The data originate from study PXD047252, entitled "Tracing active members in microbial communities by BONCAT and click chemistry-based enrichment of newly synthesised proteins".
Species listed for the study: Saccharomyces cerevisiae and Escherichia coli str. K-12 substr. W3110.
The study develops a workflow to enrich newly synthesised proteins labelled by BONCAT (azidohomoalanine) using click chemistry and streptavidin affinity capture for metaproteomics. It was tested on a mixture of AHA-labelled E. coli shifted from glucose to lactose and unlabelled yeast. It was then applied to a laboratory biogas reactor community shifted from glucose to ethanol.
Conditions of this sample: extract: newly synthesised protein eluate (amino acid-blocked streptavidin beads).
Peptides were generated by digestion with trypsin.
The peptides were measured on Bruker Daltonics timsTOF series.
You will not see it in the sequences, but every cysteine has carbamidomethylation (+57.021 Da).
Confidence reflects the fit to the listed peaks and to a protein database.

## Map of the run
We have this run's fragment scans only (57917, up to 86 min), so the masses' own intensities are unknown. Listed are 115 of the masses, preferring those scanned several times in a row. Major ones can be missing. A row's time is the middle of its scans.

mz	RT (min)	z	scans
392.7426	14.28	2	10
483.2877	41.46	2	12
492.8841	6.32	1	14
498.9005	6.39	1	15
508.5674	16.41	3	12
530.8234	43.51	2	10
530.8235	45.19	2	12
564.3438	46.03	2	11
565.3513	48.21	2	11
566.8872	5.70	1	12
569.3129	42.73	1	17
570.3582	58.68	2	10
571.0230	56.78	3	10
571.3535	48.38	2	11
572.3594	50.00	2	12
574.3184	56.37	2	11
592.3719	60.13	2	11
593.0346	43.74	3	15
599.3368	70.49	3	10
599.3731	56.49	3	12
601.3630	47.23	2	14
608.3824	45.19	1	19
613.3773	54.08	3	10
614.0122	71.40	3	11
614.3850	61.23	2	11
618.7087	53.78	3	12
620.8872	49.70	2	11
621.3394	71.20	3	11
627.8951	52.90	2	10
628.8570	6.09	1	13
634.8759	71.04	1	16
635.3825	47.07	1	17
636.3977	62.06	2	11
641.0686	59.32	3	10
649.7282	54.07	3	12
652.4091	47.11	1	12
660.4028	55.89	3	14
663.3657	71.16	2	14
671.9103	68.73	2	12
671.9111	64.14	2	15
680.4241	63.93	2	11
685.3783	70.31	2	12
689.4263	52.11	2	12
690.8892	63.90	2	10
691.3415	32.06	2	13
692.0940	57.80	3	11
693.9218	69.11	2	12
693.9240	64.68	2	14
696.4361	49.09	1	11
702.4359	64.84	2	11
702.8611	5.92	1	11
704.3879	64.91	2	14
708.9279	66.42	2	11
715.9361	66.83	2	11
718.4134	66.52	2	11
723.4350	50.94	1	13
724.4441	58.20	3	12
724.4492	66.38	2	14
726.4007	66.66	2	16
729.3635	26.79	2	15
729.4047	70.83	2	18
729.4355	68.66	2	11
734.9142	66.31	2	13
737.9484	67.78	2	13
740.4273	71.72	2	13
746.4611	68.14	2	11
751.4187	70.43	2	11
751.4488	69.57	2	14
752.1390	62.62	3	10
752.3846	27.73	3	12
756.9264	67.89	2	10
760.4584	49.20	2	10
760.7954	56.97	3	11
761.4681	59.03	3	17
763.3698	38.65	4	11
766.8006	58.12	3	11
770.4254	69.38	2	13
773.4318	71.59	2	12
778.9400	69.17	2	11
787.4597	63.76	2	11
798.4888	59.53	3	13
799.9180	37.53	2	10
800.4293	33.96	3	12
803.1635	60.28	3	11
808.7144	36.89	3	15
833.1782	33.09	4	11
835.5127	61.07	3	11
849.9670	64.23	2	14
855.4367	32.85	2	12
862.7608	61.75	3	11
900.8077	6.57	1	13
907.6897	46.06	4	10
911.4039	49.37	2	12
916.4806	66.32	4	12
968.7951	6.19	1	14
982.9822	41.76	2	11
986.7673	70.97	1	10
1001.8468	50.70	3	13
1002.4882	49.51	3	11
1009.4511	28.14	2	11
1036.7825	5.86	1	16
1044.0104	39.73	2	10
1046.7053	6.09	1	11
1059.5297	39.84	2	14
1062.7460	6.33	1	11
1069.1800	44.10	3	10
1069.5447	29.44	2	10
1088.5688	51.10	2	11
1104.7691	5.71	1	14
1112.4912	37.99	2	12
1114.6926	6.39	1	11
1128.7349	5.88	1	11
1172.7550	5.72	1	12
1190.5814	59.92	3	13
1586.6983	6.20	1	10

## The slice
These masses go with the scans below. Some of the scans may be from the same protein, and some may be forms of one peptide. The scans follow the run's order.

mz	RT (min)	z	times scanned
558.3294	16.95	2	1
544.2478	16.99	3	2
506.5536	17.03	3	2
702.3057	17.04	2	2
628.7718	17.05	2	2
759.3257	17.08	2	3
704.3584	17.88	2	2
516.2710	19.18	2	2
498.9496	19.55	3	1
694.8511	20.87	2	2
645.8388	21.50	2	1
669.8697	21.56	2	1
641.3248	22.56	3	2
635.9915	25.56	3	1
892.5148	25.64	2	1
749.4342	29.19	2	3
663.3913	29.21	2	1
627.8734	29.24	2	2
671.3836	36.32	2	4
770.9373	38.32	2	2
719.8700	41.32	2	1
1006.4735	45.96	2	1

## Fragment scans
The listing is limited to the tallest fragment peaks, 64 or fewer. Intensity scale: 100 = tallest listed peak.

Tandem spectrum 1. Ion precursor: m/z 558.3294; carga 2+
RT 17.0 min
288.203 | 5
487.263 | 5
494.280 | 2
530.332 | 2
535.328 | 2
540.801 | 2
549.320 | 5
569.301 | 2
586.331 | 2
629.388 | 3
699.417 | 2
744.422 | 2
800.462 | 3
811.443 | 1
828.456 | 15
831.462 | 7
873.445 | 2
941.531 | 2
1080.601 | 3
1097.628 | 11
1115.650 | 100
What each peak is: 288.203: y2, 530.332: y4, 629.388: y5, 744.422: y6, 831.462: y7, 494.280: y8^2+, 487.263: b4, 586.331: b5, 699.417: b6, 828.456: b7, 941.531: b8, 569.301: b5-NH3, 811.443: b7-NH3, 800.462: a7, 549.320: p-H2O^2+, 1115.650: p
Proposed sequence: KRSDVIEIR, 99%
From: Pyruvate kinase I (pykF, P0AD62)

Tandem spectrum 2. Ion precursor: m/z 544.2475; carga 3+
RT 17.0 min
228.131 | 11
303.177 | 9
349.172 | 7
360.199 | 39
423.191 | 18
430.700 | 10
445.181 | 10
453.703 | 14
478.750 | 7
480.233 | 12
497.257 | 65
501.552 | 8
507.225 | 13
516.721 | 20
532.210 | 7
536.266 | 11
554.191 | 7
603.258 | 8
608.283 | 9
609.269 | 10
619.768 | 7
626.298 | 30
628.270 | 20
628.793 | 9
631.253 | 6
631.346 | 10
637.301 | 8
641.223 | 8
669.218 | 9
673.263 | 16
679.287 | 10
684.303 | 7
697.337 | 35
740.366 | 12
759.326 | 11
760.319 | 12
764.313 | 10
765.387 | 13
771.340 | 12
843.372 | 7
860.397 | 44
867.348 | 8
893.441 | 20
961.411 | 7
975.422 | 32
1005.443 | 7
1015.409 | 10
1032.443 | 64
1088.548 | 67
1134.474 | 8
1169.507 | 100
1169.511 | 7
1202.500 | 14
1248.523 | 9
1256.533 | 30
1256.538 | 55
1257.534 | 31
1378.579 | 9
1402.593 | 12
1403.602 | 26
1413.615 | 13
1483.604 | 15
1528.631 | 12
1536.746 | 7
What each peak is: 303.177: y2, 360.199: y3, 497.257: y4, 626.298: y5, 697.337: y6, 349.172: y6^2+, 860.397: y7, 430.700: y7^2+, 975.422: y8, 1032.443: y9, 516.721: y9^2+, 1169.507: y10, 1256.538: y11, 1403.602: y12, 759.326: y13^2+, 228.131: b2, 771.340: b7, 1005.443: b9, 1134.474: b10, 480.233: y4-NH3, 608.283: y5-H2O, 609.269: y5-NH3, 843.372: y7-NH3, 1015.409: y9-NH3, 619.768: y11-H2O^2+, 1257.534: y11 isotope
Proposed sequence: LNFSHGDYAEHGQR, 99%
From: Pyruvate kinase I (pykF, P0AD62)

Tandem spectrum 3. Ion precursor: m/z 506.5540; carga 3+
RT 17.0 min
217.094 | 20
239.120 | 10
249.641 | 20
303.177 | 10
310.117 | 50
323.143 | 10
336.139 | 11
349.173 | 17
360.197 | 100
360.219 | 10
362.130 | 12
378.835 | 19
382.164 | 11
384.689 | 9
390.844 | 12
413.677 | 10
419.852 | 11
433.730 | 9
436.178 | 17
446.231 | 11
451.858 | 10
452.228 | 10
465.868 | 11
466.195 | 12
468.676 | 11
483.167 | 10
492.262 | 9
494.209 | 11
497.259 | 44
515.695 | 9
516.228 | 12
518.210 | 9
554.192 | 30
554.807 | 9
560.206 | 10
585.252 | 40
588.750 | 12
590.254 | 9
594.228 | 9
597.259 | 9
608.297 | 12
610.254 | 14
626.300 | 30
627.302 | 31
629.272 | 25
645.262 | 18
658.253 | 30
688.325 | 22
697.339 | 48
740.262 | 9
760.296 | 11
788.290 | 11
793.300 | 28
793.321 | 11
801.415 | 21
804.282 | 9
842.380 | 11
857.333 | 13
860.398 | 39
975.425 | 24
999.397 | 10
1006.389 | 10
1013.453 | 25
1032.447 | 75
Relative to scan 2, this peptide measures about 113.08 Da lighter. Shared peaks include that scan's y3, y4, y5, y6, y6^2+, y7, y8 and y9. Moved by the same mass: scan 2's b7 to 658.253 (b6 here).
What each peak is: 303.177: y2, 360.197: y3, 497.259: y4, 626.300: y5, 697.339: y6, 349.173: y6^2+, 860.398: y7, 975.425: y8, 1032.447: y9, 585.252: y10^2+, 658.253: b6, 608.297: y5-H2O, 842.380: y7-H2O, 804.282: b7-NH3, 323.143: int HGQ
Proposed sequence: NFSHGDYAEHGQR, 99%
From: Pyruvate kinase I (pykF, P0AD62)

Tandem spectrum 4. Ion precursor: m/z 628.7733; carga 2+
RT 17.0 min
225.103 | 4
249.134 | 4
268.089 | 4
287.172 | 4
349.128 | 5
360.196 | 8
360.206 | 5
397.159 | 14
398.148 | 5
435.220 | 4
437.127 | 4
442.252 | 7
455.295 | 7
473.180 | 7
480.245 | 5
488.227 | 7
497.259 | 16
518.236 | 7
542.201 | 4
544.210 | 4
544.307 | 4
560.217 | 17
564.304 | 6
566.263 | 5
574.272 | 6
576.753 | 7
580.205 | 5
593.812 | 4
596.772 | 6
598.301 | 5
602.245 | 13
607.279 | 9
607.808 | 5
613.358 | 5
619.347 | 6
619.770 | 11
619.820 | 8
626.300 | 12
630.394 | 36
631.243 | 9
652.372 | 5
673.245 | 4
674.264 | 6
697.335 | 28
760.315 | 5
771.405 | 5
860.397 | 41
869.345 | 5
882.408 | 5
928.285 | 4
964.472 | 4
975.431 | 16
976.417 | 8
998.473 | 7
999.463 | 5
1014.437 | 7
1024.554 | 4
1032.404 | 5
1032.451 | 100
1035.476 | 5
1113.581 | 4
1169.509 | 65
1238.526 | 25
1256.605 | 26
Relative to scan 3, this peptide measures about 261.11 Da lighter. The peaks in common include scan 3's y3, y4, y5, y6, y7, y8 and y9.
What each peak is: 360.196: y3, 497.259: y4, 626.300: y5, 697.335: y6, 860.397: y7, 975.431: y8, 488.227: y8^2+, 1032.451: y9, 1169.509: y10, 560.217: b5, 631.243: b6, 1014.437: y9-H2O, 576.753: y10-NH3^2+, 542.201: b5-H2O, 619.770: p-H2O^2+, 473.180: int HGDY
Proposed sequence: SHGDYAEHGQR, 99%
From: Pyruvate kinase I (pykF, P0AD62)

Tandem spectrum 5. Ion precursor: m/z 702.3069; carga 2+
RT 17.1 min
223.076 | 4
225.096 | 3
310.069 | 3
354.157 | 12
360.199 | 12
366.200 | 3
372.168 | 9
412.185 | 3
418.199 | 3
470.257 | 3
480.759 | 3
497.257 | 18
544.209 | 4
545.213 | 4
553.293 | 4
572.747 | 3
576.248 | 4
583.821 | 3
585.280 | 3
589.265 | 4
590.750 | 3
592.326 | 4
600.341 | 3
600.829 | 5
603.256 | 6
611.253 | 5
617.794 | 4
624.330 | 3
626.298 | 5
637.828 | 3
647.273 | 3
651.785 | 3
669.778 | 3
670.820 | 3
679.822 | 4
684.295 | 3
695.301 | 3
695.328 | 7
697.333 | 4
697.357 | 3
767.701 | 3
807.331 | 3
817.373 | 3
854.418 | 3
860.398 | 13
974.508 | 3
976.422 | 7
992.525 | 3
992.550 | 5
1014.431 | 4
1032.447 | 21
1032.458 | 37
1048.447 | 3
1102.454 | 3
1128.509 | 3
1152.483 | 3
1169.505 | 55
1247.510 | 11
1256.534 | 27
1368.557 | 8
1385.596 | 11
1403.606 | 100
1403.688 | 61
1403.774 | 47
Relative to scan 3, this peptide measures about 114.04 Da lighter. Shared peaks include scan 3's y3, y4, y5, y6, y7 and y9. Moved by the same mass: that scan's b6 to 544.209 (b5 here).
What each peak is: 360.199: y3, 497.257: y4, 626.298: y5, 697.333: y6, 860.398: y7, 1032.447: y9, 1169.505: y10, 1256.534: y11, 372.168: b3, 544.209: b5, 1014.431: y9-H2O, 1152.483: y10-NH3, 576.248: y10-H2O^2+, 354.157: b3-H2O, 1403.606: p
Proposed sequence: FSHGDYAEHGQR, 99%
From: Pyruvate kinase I (pykF, P0AD62)

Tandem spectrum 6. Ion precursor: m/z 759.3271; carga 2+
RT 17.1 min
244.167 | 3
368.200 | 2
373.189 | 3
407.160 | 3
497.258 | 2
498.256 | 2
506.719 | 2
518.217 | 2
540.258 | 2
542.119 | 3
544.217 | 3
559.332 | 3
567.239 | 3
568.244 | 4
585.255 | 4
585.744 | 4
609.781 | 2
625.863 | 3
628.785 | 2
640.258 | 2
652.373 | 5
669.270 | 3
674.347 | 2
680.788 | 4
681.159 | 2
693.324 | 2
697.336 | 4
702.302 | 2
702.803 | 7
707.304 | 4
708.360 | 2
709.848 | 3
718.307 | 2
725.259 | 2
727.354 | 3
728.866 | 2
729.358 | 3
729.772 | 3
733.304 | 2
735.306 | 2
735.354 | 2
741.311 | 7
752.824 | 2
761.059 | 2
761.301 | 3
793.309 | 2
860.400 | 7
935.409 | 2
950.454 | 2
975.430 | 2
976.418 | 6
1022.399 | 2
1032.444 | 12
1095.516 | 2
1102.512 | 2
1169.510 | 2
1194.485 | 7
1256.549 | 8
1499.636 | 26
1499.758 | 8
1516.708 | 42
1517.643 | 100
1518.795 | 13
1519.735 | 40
The same neutral mass as scan 3, at another charge and at about the same time. Shared peaks include scan 3's y4, y6, y7, y8, y9 and y10^2+.
What each peak is: 497.258: y4, 697.336: y6, 860.400: y7, 975.430: y8, 1032.444: y9, 1169.510: y10, 585.255: y10^2+, 1256.549: y11, 628.785: y11^2+, 702.302: y12^2+, 640.258: b6-H2O, 1517.643: p
Proposed sequence: NFSHGDYAEHGQR, 90%
From: Pyruvate kinase I (pykF, P0AD62)

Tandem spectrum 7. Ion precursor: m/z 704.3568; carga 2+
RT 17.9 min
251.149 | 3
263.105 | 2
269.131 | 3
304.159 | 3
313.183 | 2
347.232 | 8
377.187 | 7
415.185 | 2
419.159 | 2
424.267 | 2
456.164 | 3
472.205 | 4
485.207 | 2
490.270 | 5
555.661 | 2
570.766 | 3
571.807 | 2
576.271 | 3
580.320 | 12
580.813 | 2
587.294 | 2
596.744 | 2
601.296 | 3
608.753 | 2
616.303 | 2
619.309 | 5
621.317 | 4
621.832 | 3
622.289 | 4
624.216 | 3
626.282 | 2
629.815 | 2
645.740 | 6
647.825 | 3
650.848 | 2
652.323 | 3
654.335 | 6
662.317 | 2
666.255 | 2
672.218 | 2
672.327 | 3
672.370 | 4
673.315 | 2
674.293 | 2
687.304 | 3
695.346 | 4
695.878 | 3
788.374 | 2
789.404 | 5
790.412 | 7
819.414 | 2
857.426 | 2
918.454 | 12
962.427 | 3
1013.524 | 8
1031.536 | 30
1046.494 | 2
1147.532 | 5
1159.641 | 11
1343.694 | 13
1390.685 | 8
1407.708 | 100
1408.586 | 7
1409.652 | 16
What each peak is: 347.232: y3, 789.404: y8, 918.454: y9, 1031.536: y10, 1159.641: y11, 580.320: y11^2+, 377.187: b3, 490.270: b4, 619.309: b5, 962.427: b9, 1013.524: y10-H2O, 571.807: y11-NH3^2+, 601.296: b5-H2O, 695.346: p-H2O^2+, 1407.708: p
Proposed sequence: TM(ox)KLEGGNDVSLK, 99%
From: Pyruvate kinase I (pykF, P0AD62)

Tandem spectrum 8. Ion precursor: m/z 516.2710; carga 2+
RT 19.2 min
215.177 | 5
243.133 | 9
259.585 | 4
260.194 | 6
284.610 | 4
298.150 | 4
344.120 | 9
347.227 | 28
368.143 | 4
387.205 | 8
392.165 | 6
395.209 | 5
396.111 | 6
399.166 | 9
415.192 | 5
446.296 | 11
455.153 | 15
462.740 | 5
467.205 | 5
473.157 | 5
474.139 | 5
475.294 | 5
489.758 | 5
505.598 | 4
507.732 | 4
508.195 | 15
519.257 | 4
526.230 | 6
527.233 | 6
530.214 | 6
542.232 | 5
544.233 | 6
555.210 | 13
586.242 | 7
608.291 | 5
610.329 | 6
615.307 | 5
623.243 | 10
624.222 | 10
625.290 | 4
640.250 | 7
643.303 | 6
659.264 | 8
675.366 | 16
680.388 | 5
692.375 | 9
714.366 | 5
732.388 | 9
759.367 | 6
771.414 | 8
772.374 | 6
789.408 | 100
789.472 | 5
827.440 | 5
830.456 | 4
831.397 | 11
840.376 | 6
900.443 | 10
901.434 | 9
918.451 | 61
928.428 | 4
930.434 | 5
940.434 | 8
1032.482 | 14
Relative to scan 7, the neutral mass is about 376.17 Da lighter. Shared peaks include that scan's y3, y8 and y9. Shifted by that mass: scan 7's b5 to 243.133 (b2 here), b9 to 586.242 (b6 here).
What each peak is: 260.194: y2, 347.227: y3, 446.296: y4, 675.366: y6, 732.388: y7, 789.408: y8, 395.209: y8^2+, 918.451: y9, 243.133: b2, 586.242: b6, 714.366: y7-H2O, 772.374: y8-NH3, 900.443: y9-H2O, 901.434: y9-NH3, 344.120: int GGND
Proposed sequence: LEGGNDVSLK, 99%
From: Pyruvate kinase I (pykF, P0AD62)

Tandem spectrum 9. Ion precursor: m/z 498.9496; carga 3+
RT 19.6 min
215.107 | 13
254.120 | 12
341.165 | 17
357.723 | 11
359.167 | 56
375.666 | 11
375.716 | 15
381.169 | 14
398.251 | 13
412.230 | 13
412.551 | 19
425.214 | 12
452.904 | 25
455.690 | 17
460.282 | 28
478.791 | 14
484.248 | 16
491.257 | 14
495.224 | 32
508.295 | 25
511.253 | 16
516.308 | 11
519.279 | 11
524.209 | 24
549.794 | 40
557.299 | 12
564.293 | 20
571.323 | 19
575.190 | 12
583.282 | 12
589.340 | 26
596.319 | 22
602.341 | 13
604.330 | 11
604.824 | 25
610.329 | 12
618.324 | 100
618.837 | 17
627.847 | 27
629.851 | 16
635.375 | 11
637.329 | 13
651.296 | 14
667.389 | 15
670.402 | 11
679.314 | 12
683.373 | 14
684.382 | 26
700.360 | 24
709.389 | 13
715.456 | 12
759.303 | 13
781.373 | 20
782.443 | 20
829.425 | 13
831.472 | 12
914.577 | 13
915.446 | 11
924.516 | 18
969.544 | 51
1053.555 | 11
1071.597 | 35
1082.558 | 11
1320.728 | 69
What each peak is: 398.251: y6^2+, 924.516: y7, 359.167: b3, 571.323: b5, 700.360: b6, 969.544: b8, 549.794: b9^2+, 618.324: b10^2+, 508.295: y4-H2O, 1320.728: y11-H2O
Proposed sequence: RSDVIEIREHLK, 99%
From: Pyruvate kinase I (pykF, P0AD62)

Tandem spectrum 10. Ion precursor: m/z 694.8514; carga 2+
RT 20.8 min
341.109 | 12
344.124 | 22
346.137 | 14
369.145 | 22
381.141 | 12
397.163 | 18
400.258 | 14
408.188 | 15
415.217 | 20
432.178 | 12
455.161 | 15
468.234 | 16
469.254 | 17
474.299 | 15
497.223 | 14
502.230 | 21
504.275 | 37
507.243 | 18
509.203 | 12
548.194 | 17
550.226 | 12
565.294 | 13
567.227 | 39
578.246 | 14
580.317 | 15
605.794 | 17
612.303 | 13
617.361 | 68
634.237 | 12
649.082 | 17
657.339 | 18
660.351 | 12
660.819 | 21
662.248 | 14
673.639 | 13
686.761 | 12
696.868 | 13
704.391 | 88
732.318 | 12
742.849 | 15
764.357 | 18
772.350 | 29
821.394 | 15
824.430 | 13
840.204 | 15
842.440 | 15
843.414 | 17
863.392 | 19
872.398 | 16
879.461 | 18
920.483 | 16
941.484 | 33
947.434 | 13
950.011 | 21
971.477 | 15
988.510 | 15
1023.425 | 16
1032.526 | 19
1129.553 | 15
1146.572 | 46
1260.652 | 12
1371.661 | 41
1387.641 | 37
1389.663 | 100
Compared with scan 8, this peptide measures about 357.16 Da heavier. Moved by the same mass: that scan's y2 to 617.361 (y6 here), y3 to 704.391 (y7 here), y6 to 1032.526 (y10 here), y8 to 1146.572 (y12 here).
What each peak is: 504.275: y5, 617.361: y6, 704.391: y7, 1032.526: y10, 1146.572: y12, 772.350: b8, 1129.553: y12-NH3, 415.217: int DVSL
Proposed sequence: LEGGNDVSLKAGQT, 75%
From: Pyruvate kinase I (pykF, P0AD62), if the peptide is right

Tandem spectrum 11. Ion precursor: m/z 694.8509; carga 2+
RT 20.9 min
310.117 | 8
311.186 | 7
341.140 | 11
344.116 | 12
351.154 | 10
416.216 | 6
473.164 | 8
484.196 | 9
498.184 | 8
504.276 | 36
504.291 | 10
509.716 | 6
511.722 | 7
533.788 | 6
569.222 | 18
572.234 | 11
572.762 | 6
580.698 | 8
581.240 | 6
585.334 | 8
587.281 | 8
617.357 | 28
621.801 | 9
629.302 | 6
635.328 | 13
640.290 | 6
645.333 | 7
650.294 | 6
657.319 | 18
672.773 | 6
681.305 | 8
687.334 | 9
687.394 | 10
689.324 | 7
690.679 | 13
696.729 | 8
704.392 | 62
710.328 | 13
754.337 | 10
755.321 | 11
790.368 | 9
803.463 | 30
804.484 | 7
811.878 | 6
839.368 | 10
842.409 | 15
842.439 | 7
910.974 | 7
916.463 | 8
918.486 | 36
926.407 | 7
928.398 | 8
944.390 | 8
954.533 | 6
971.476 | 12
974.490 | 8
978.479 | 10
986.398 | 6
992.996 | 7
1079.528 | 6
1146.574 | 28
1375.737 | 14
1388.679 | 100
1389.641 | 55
Relative to scan 8, the neutral mass is about 357.16 Da heavier. Moved by the same mass: that scan's y2 to 617.357 (y6 here), y3 to 704.392 (y7 here), y4 to 803.463 (y8 here), y8 to 1146.574 (y12 here).
What each peak is: 504.276: y5, 617.357: y6, 704.392: y7, 803.463: y8, 918.486: y9, 1146.574: y12, 635.328: b13^2+, 629.302: y13-H2O^2+, 569.222: b6-NH3, 754.337: b8-H2O, 755.321: b8-NH3
Proposed sequence: LEGGNDVSLKAGQT, 99%
From: Pyruvate kinase I (pykF, P0AD62)

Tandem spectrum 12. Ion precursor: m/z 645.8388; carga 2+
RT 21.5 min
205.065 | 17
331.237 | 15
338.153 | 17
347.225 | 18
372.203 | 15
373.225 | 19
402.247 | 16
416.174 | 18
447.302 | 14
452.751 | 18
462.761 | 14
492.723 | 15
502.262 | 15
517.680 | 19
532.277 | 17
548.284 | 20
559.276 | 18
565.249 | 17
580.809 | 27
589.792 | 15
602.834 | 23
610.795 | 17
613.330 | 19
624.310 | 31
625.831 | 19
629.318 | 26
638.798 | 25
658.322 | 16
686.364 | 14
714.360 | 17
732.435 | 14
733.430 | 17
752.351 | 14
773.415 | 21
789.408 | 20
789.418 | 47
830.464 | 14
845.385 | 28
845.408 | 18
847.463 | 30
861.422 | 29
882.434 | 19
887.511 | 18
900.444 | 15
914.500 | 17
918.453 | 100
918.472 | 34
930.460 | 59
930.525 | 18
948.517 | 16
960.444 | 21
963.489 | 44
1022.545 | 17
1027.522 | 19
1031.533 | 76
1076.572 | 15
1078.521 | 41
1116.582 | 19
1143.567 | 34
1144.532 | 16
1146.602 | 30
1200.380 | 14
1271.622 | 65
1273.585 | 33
Against scan 8, the neutral mass is about 259.14 Da heavier. Shared peaks include scan 8's y3, y8 and y9. Shifted by that mass: scan 8's b2 to 502.262 (b4 here), b6 to 845.385 (b8 here).
What each peak is: 347.225: y3, 789.408: y8, 918.453: y9, 1031.533: y10, 373.225: b3, 502.262: b4, 845.385: b8, 900.444: y9-H2O
Proposed sequence: MKLEGGNDVSLK, 80%
From: Pyruvate kinase I (pykF, P0AD62), if the peptide is right

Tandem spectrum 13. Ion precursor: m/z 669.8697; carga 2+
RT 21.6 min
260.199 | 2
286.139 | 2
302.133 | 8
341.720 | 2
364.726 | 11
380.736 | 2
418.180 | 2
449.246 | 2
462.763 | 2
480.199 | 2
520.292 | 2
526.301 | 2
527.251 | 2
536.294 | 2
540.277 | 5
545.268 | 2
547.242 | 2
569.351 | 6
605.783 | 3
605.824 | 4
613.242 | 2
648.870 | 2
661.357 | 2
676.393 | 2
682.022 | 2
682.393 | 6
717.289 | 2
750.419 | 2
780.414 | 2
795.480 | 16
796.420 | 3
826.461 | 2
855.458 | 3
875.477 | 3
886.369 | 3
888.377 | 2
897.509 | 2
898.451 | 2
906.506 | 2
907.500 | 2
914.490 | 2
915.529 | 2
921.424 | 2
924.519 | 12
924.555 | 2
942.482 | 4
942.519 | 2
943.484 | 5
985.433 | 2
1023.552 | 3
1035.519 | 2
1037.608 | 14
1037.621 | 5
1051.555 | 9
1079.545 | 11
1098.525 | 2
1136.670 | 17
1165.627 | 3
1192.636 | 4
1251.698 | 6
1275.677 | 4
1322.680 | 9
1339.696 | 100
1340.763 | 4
What each peak is: 260.199: y2, 526.301: y4, 682.393: y5, 795.480: y6, 924.519: y7, 462.763: y7^2+, 1037.608: y8, 1136.670: y9, 1251.698: y10, 302.133: b3, 942.482: b8, 1079.545: b9, 540.277: b9^2+, 1192.636: b10, 906.506: y7-H2O, 907.500: y7-NH3, 796.420: b7-NH3, 914.490: a8, 1051.555: a9, 661.357: p-NH3^2+, 536.294: int IREH, 943.484: b8 isotope
Proposed sequence: SDVIEIREHLK, 99%
From: Pyruvate kinase I (pykF, P0AD62)

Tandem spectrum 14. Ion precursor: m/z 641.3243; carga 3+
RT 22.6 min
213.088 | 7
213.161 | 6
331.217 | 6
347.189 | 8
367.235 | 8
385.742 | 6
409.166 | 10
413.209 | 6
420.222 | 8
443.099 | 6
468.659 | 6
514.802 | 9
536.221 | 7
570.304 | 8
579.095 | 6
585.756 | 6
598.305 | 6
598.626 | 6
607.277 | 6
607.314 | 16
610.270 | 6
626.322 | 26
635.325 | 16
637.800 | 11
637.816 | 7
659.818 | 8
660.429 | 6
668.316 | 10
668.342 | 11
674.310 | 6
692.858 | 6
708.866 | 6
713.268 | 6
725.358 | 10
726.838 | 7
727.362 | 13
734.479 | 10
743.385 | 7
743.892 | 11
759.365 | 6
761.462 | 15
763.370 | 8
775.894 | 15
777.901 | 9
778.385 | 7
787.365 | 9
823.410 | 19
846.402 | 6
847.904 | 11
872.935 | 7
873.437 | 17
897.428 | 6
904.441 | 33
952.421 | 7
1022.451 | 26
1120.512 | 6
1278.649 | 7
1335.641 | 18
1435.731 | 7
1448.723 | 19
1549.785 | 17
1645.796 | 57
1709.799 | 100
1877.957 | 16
What each peak is: 607.314: y5, 952.421: y8, 1278.649: y11, 1335.641: y12, 668.316: y12^2+, 1448.723: y13, 1549.785: y14, 1709.799: y15, 213.161: b2, 659.818: y12-NH3^2+, 1645.796: y15-CH4SO, 846.402: y15-H2O^2+, 626.322: b6-H2O, 787.365: b14-H2O^2+, 635.325: p-H2O^3+
Proposed sequence: IVCTIGPKTESEEM(ox)LAK, 90%
From: Pyruvate kinase I (pykF, P0AD62)

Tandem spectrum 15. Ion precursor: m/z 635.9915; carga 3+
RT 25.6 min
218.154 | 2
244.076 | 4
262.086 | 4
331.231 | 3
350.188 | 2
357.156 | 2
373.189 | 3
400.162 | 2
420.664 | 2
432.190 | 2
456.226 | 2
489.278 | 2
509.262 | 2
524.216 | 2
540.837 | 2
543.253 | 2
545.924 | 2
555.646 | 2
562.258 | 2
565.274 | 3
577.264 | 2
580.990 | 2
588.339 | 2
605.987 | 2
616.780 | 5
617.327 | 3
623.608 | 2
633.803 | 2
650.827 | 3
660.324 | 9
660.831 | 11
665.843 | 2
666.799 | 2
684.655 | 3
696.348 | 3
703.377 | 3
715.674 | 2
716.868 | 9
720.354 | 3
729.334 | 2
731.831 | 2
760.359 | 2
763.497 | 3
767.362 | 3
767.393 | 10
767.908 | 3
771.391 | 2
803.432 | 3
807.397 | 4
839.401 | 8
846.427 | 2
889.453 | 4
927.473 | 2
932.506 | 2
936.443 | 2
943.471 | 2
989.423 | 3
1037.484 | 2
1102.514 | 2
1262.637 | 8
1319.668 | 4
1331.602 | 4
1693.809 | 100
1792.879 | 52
Compared with scan 14, the neutral mass is about 16.00 Da lighter. Shifted by that mass, divided by the ion's charge: scan 14's y8 to 936.443, y11 to 1262.637, y12 to 1319.668, y12^2+ to 660.324, y15 to 1693.809.
What each peak is: 218.154: y2, 331.231: y3, 720.354: y6, 807.397: y7, 936.443: y8, 1037.484: y9, 1262.637: y11, 1319.668: y12, 660.324: y12^2+, 716.868: y13^2+, 767.393: y14^2+, 1693.809: y15, 565.274: y15^3+, 1792.879: y16, 373.189: b3, 456.226: b4-H2O, 244.076: int CT-H2O, 262.086: int CT, 432.190: int CTIG, 660.831: y12^2+ isotope
Proposed sequence: IVCTIGPKTESEEMLAK, 99%
From: Pyruvate kinase I (pykF, P0AD62)

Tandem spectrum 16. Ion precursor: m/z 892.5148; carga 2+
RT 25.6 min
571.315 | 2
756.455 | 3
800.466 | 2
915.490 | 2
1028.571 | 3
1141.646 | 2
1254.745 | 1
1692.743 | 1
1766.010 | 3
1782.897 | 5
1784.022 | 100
What each peak is: 571.315: y5, 800.466: y7, 915.490: y8, 1028.571: y9, 1141.646: y10, 1254.745: y11, 756.455: b8, 1784.022: p
Proposed sequence: TGKTAAILLDTKGPEIR, 90%
From: Pyruvate kinase I (pykF, P0AD62)

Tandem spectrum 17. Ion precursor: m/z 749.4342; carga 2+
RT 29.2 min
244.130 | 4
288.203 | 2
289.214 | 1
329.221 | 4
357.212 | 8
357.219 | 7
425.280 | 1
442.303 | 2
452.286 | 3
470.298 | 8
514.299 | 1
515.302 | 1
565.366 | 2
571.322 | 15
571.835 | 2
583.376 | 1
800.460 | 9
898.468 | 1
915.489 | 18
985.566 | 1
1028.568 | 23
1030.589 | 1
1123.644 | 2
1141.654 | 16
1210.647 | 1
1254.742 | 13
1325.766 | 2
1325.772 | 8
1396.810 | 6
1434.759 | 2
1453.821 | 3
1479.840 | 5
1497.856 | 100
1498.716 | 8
Relative to scan 16, the neutral mass is about 286.16 Da lighter. Shared peaks include scan 16's y5, y7, y8, y9, y10 and y11. Moved by the same mass: that scan's b8 to 470.298 (b5 here).
What each peak is: 288.203: y2, 514.299: y4, 571.322: y5, 800.460: y7, 915.489: y8, 1028.568: y9, 1141.654: y10, 1254.742: y11, 1325.772: y12, 1396.810: y13, 244.130: b3, 357.212: b4, 470.298: b5, 583.376: b6, 1210.647: b12, 898.468: y8-NH3, 1123.644: y10-H2O, 452.286: b5-H2O, 565.366: b6-H2O, 442.303: a5, 1497.856: p
Proposed sequence: TAAILLDTKGPEIR, 99%
From: Pyruvate kinase I (pykF, P0AD62)

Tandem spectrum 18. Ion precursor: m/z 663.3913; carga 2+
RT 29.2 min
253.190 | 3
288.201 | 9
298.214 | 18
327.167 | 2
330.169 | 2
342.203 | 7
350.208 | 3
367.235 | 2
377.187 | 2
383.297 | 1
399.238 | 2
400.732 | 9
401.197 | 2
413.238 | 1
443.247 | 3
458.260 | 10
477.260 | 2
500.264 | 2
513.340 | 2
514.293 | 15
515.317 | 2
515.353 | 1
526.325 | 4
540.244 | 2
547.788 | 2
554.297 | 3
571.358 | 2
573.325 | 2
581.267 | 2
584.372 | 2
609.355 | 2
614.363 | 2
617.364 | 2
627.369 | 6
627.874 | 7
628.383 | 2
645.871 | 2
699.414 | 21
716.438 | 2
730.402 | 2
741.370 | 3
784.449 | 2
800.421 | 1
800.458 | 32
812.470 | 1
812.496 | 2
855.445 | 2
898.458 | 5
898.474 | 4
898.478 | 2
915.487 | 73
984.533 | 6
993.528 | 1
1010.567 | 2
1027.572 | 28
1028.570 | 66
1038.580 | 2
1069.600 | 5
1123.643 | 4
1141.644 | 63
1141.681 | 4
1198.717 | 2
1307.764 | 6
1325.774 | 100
Compared with scan 17, this peptide measures about 172.09 Da lighter. The peaks in common include scan 17's y2, y4, y7, y8, y9 and y10. Moved by the same mass: scan 17's b5 to 298.214 (b3 here), b12 to 1038.580 (b10 here).
What each peak is: 288.201: y2, 514.293: y4, 699.414: y6, 350.208: y6^2+, 800.458: y7, 400.732: y7^2+, 915.487: y8, 1028.570: y9, 1141.644: y10, 627.874: y11^2+, 298.214: b3, 526.325: b5, 627.369: b6, 812.496: b8, 1038.580: b10, 399.238: y3-H2O, 554.297: y5-NH3, 898.458: y8-NH3, 1010.567: y9-H2O, 1123.643: y10-H2O, 609.355: b6-H2O, 1325.774: p, 342.203: int LLD, 443.247: int LLDT, 458.260: int LDTK
Proposed sequence: AILLDTKGPEIR, 99%
From: Pyruvate kinase I (pykF, P0AD62)

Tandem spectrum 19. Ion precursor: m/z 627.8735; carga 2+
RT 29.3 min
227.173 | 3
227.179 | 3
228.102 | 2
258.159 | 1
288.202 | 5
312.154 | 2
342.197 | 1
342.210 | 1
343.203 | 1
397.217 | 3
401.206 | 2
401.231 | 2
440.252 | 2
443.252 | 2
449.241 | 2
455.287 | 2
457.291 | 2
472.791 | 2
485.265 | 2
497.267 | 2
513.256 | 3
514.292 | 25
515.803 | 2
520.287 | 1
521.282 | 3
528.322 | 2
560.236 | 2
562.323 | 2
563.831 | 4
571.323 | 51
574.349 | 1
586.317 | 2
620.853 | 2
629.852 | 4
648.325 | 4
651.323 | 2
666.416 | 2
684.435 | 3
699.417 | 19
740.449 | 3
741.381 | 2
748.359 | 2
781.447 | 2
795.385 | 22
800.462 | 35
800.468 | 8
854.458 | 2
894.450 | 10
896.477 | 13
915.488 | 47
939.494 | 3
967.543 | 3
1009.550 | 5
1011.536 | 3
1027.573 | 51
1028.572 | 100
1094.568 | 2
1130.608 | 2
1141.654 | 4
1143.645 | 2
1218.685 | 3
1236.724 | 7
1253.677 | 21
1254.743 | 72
Relative to scan 18, the neutral mass is about 71.04 Da lighter. Shared peaks include that scan's y2, y4, y6, y7, y8, y9 and y10. Shifted by that mass: scan 18's b3 to 227.173 (b2 here), b5 to 455.287 (b4 here), b10 to 967.543 (b9 here).
What each peak is: 288.202: y2, 514.292: y4, 571.323: y5, 699.417: y6, 800.462: y7, 915.488: y8, 1028.572: y9, 1141.654: y10, 227.173: b2, 455.287: b4, 684.435: b6, 967.543: b9, 497.267: y4-NH3, 449.241: y8-H2O^2+, 1011.536: y9-NH3, 562.323: y10-H2O^2+, 666.416: b6-H2O, 1254.743: p, 443.252: int LLDT
Proposed sequence: ILLDTKGPEIR, 99%
From: Pyruvate kinase I (pykF, P0AD62)

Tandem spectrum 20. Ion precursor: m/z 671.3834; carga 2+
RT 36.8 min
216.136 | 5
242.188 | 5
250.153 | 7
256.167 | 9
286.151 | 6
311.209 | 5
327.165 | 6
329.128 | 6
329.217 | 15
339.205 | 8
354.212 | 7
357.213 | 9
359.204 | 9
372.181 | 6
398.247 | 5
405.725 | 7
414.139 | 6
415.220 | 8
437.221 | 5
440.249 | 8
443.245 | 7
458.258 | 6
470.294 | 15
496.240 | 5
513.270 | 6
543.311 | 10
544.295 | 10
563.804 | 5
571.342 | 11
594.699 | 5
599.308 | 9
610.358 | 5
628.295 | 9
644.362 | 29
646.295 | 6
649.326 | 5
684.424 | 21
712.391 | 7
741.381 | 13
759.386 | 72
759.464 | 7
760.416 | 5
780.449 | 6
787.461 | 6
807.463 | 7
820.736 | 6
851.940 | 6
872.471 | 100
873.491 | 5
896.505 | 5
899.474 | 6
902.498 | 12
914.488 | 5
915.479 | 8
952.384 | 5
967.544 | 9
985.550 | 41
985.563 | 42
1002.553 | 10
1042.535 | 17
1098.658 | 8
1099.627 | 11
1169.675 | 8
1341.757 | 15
Compared with scan 17, this peptide measures about 156.10 Da lighter. The peaks in common include scan 17's b4 and b5. Shifted by that mass: that scan's y5 to 415.220 (y4 here), y7 to 644.362 (y6 here), y8 to 759.386 (y7 here), y9 to 872.471 (y8 here), y10 to 985.563 (y9 here).
What each peak is: 415.220: y4, 543.311: y5, 644.362: y6, 759.386: y7, 872.471: y8, 985.563: y9, 1098.658: y10, 1169.675: y11, 357.213: b4, 470.294: b5, 741.381: y7-H2O, 339.205: b4-H2O, 967.544: b10-NH3, 216.136: a3, 329.217: a4, 1341.757: p, 256.167: int AAI, 458.258: int LDTK
Proposed sequence: TAAILLDTKGPEI, 99%
From: Pyruvate kinase I (pykF, P0AD62)

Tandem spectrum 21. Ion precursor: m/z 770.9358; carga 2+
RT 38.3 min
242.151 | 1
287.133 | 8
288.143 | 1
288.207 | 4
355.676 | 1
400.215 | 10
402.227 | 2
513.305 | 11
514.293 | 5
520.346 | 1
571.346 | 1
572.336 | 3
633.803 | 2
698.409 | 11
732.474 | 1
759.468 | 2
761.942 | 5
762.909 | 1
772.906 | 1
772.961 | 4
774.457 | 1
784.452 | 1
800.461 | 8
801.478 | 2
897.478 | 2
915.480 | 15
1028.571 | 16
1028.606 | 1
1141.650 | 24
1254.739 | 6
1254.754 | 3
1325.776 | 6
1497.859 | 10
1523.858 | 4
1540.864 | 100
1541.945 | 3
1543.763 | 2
Against scan 17, the neutral mass is about 43.00 Da heavier. Shared peaks include scan 17's y2, y4, y7, y8, y9, y10, y11 and y12. Shifted by that mass: that scan's b3 to 287.133, b4 to 400.215, b5 to 513.305.
What each peak is: 288.207: y2, 514.293: y4, 800.461: y7, 915.480: y8, 1028.571: y9, 1141.650: y10, 1254.739: y11, 1325.776: y12, 287.133: b3, 400.215: b4, 513.305: b5, 897.478: y8-H2O, 761.942: p-H2O^2+, 1540.864: p
Proposed sequence: (carb)-TAAILLDTKGPEIR, 85%
From: Pyruvate kinase I (pykF, P0AD62)

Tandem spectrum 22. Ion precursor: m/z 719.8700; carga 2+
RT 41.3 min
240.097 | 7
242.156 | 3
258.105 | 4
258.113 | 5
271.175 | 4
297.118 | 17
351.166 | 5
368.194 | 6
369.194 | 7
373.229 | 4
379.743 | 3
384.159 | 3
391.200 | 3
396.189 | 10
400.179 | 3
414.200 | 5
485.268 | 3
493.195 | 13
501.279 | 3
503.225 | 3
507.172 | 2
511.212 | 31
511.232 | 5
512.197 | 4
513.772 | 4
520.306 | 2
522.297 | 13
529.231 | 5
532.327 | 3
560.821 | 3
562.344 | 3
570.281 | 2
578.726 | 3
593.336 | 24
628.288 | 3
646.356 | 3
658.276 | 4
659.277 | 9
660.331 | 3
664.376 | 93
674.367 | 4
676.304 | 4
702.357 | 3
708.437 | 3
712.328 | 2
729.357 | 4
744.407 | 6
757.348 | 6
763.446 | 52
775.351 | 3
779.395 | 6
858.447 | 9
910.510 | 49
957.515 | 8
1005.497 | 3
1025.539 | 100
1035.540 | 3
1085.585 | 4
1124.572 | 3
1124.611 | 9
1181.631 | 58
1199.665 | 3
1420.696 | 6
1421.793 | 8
What each peak is: 522.297: y4, 593.336: y5, 664.376: y6, 763.446: y7, 910.510: y8, 1025.539: y9, 1124.611: y10, 1181.631: y11, 258.105: b2, 414.200: b4, 529.231: b5, 676.304: b6, 775.351: b7, 271.175: y2-NH3, 646.356: y6-H2O, 373.229: y7-H2O^2+, 240.097: b2-H2O, 297.118: b3-H2O, 396.189: b4-H2O, 511.212: b5-H2O, 512.197: b5-NH3, 658.276: b6-H2O, 659.277: b6-NH3, 757.348: b7-H2O, 400.179: int QGVD
Proposed sequence: EQGVDFVAASFIR, 99%
From: Pyruvate kinase I (pykF, P0AD62)

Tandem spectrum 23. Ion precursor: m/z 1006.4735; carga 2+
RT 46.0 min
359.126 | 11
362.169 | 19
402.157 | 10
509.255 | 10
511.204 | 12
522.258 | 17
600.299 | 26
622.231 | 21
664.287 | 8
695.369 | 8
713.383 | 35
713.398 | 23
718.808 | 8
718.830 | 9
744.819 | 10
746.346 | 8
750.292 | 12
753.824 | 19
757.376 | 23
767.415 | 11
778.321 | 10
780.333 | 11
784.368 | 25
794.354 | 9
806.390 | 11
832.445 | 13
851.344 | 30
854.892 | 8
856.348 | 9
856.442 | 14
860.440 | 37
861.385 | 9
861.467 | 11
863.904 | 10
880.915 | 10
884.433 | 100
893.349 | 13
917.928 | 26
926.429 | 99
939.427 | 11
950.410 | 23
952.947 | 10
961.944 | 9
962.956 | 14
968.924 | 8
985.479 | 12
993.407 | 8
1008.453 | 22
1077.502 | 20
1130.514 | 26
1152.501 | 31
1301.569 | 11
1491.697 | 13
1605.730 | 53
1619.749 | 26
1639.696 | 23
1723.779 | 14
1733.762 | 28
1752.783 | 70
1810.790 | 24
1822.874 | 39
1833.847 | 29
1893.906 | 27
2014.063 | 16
What each peak is: 522.258: y5, 806.390: y8, 1152.501: y11, 600.299: b5, 713.383: b6, 860.440: b7, 1077.502: b9, 1605.730: b14, 1752.783: b15, 926.429: b16^2+, 961.944: b17^2+, 695.369: b6-H2O, 794.354: b14-H2O^2+, 1833.847: b16-H2O, 917.928: b16-NH3^2+, 952.947: b17-H2O^2+, 362.169: int VDF
Proposed sequence: DKQDLIFGCEQGVDFVAA, 99%
From: Pyruvate kinase I (pykF, P0AD62)

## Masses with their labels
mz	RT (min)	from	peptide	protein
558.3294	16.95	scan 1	KRSDVIEIR	pykF
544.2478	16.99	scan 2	LNFSHGDYAEHGQR	pykF
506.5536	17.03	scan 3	NFSHGDYAEHGQR	pykF
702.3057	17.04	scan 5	FSHGDYAEHGQR	pykF
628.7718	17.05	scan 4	SHGDYAEHGQR	pykF
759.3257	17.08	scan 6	NFSHGDYAEHGQR	pykF
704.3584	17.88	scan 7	TM(ox)KLEGGNDVSLK	pykF
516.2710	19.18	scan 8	LEGGNDVSLK	pykF
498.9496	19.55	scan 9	RSDVIEIREHLK	pykF
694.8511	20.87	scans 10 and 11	LEGGNDVSLKAGQT	pykF
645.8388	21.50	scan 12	MKLEGGNDVSLK (uncertain)	pykF, if the peptide is right
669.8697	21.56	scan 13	SDVIEIREHLK	pykF
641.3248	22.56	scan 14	IVCTIGPKTESEEM(ox)LAK	pykF
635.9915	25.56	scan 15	IVCTIGPKTESEEMLAK	pykF
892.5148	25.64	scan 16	TGKTAAILLDTKGPEIR	pykF
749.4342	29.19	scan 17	TAAILLDTKGPEIR	pykF
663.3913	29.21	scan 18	AILLDTKGPEIR	pykF
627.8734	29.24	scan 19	ILLDTKGPEIR	pykF
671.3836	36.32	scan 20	TAAILLDTKGPEI	pykF
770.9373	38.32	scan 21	(carb)-TAAILLDTKGPEIR	pykF
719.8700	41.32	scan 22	EQGVDFVAASFIR	pykF
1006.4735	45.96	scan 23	DKQDLIFGCEQGVDFVAA	pykF

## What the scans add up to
- Scans 1, 2, 3, 4, 5, 6, 7, 8, 9, 11, 13, 14, 15, 16, 17, 18, 19, 20, 21, 22 and 23: 18 peptides of Pyruvate kinase I (pykF, P0AD62). These scans cover residues 6-22, 33-46, 57-90 and 174-208 of its 470 residues. Scans 10 and 12 may belong here too.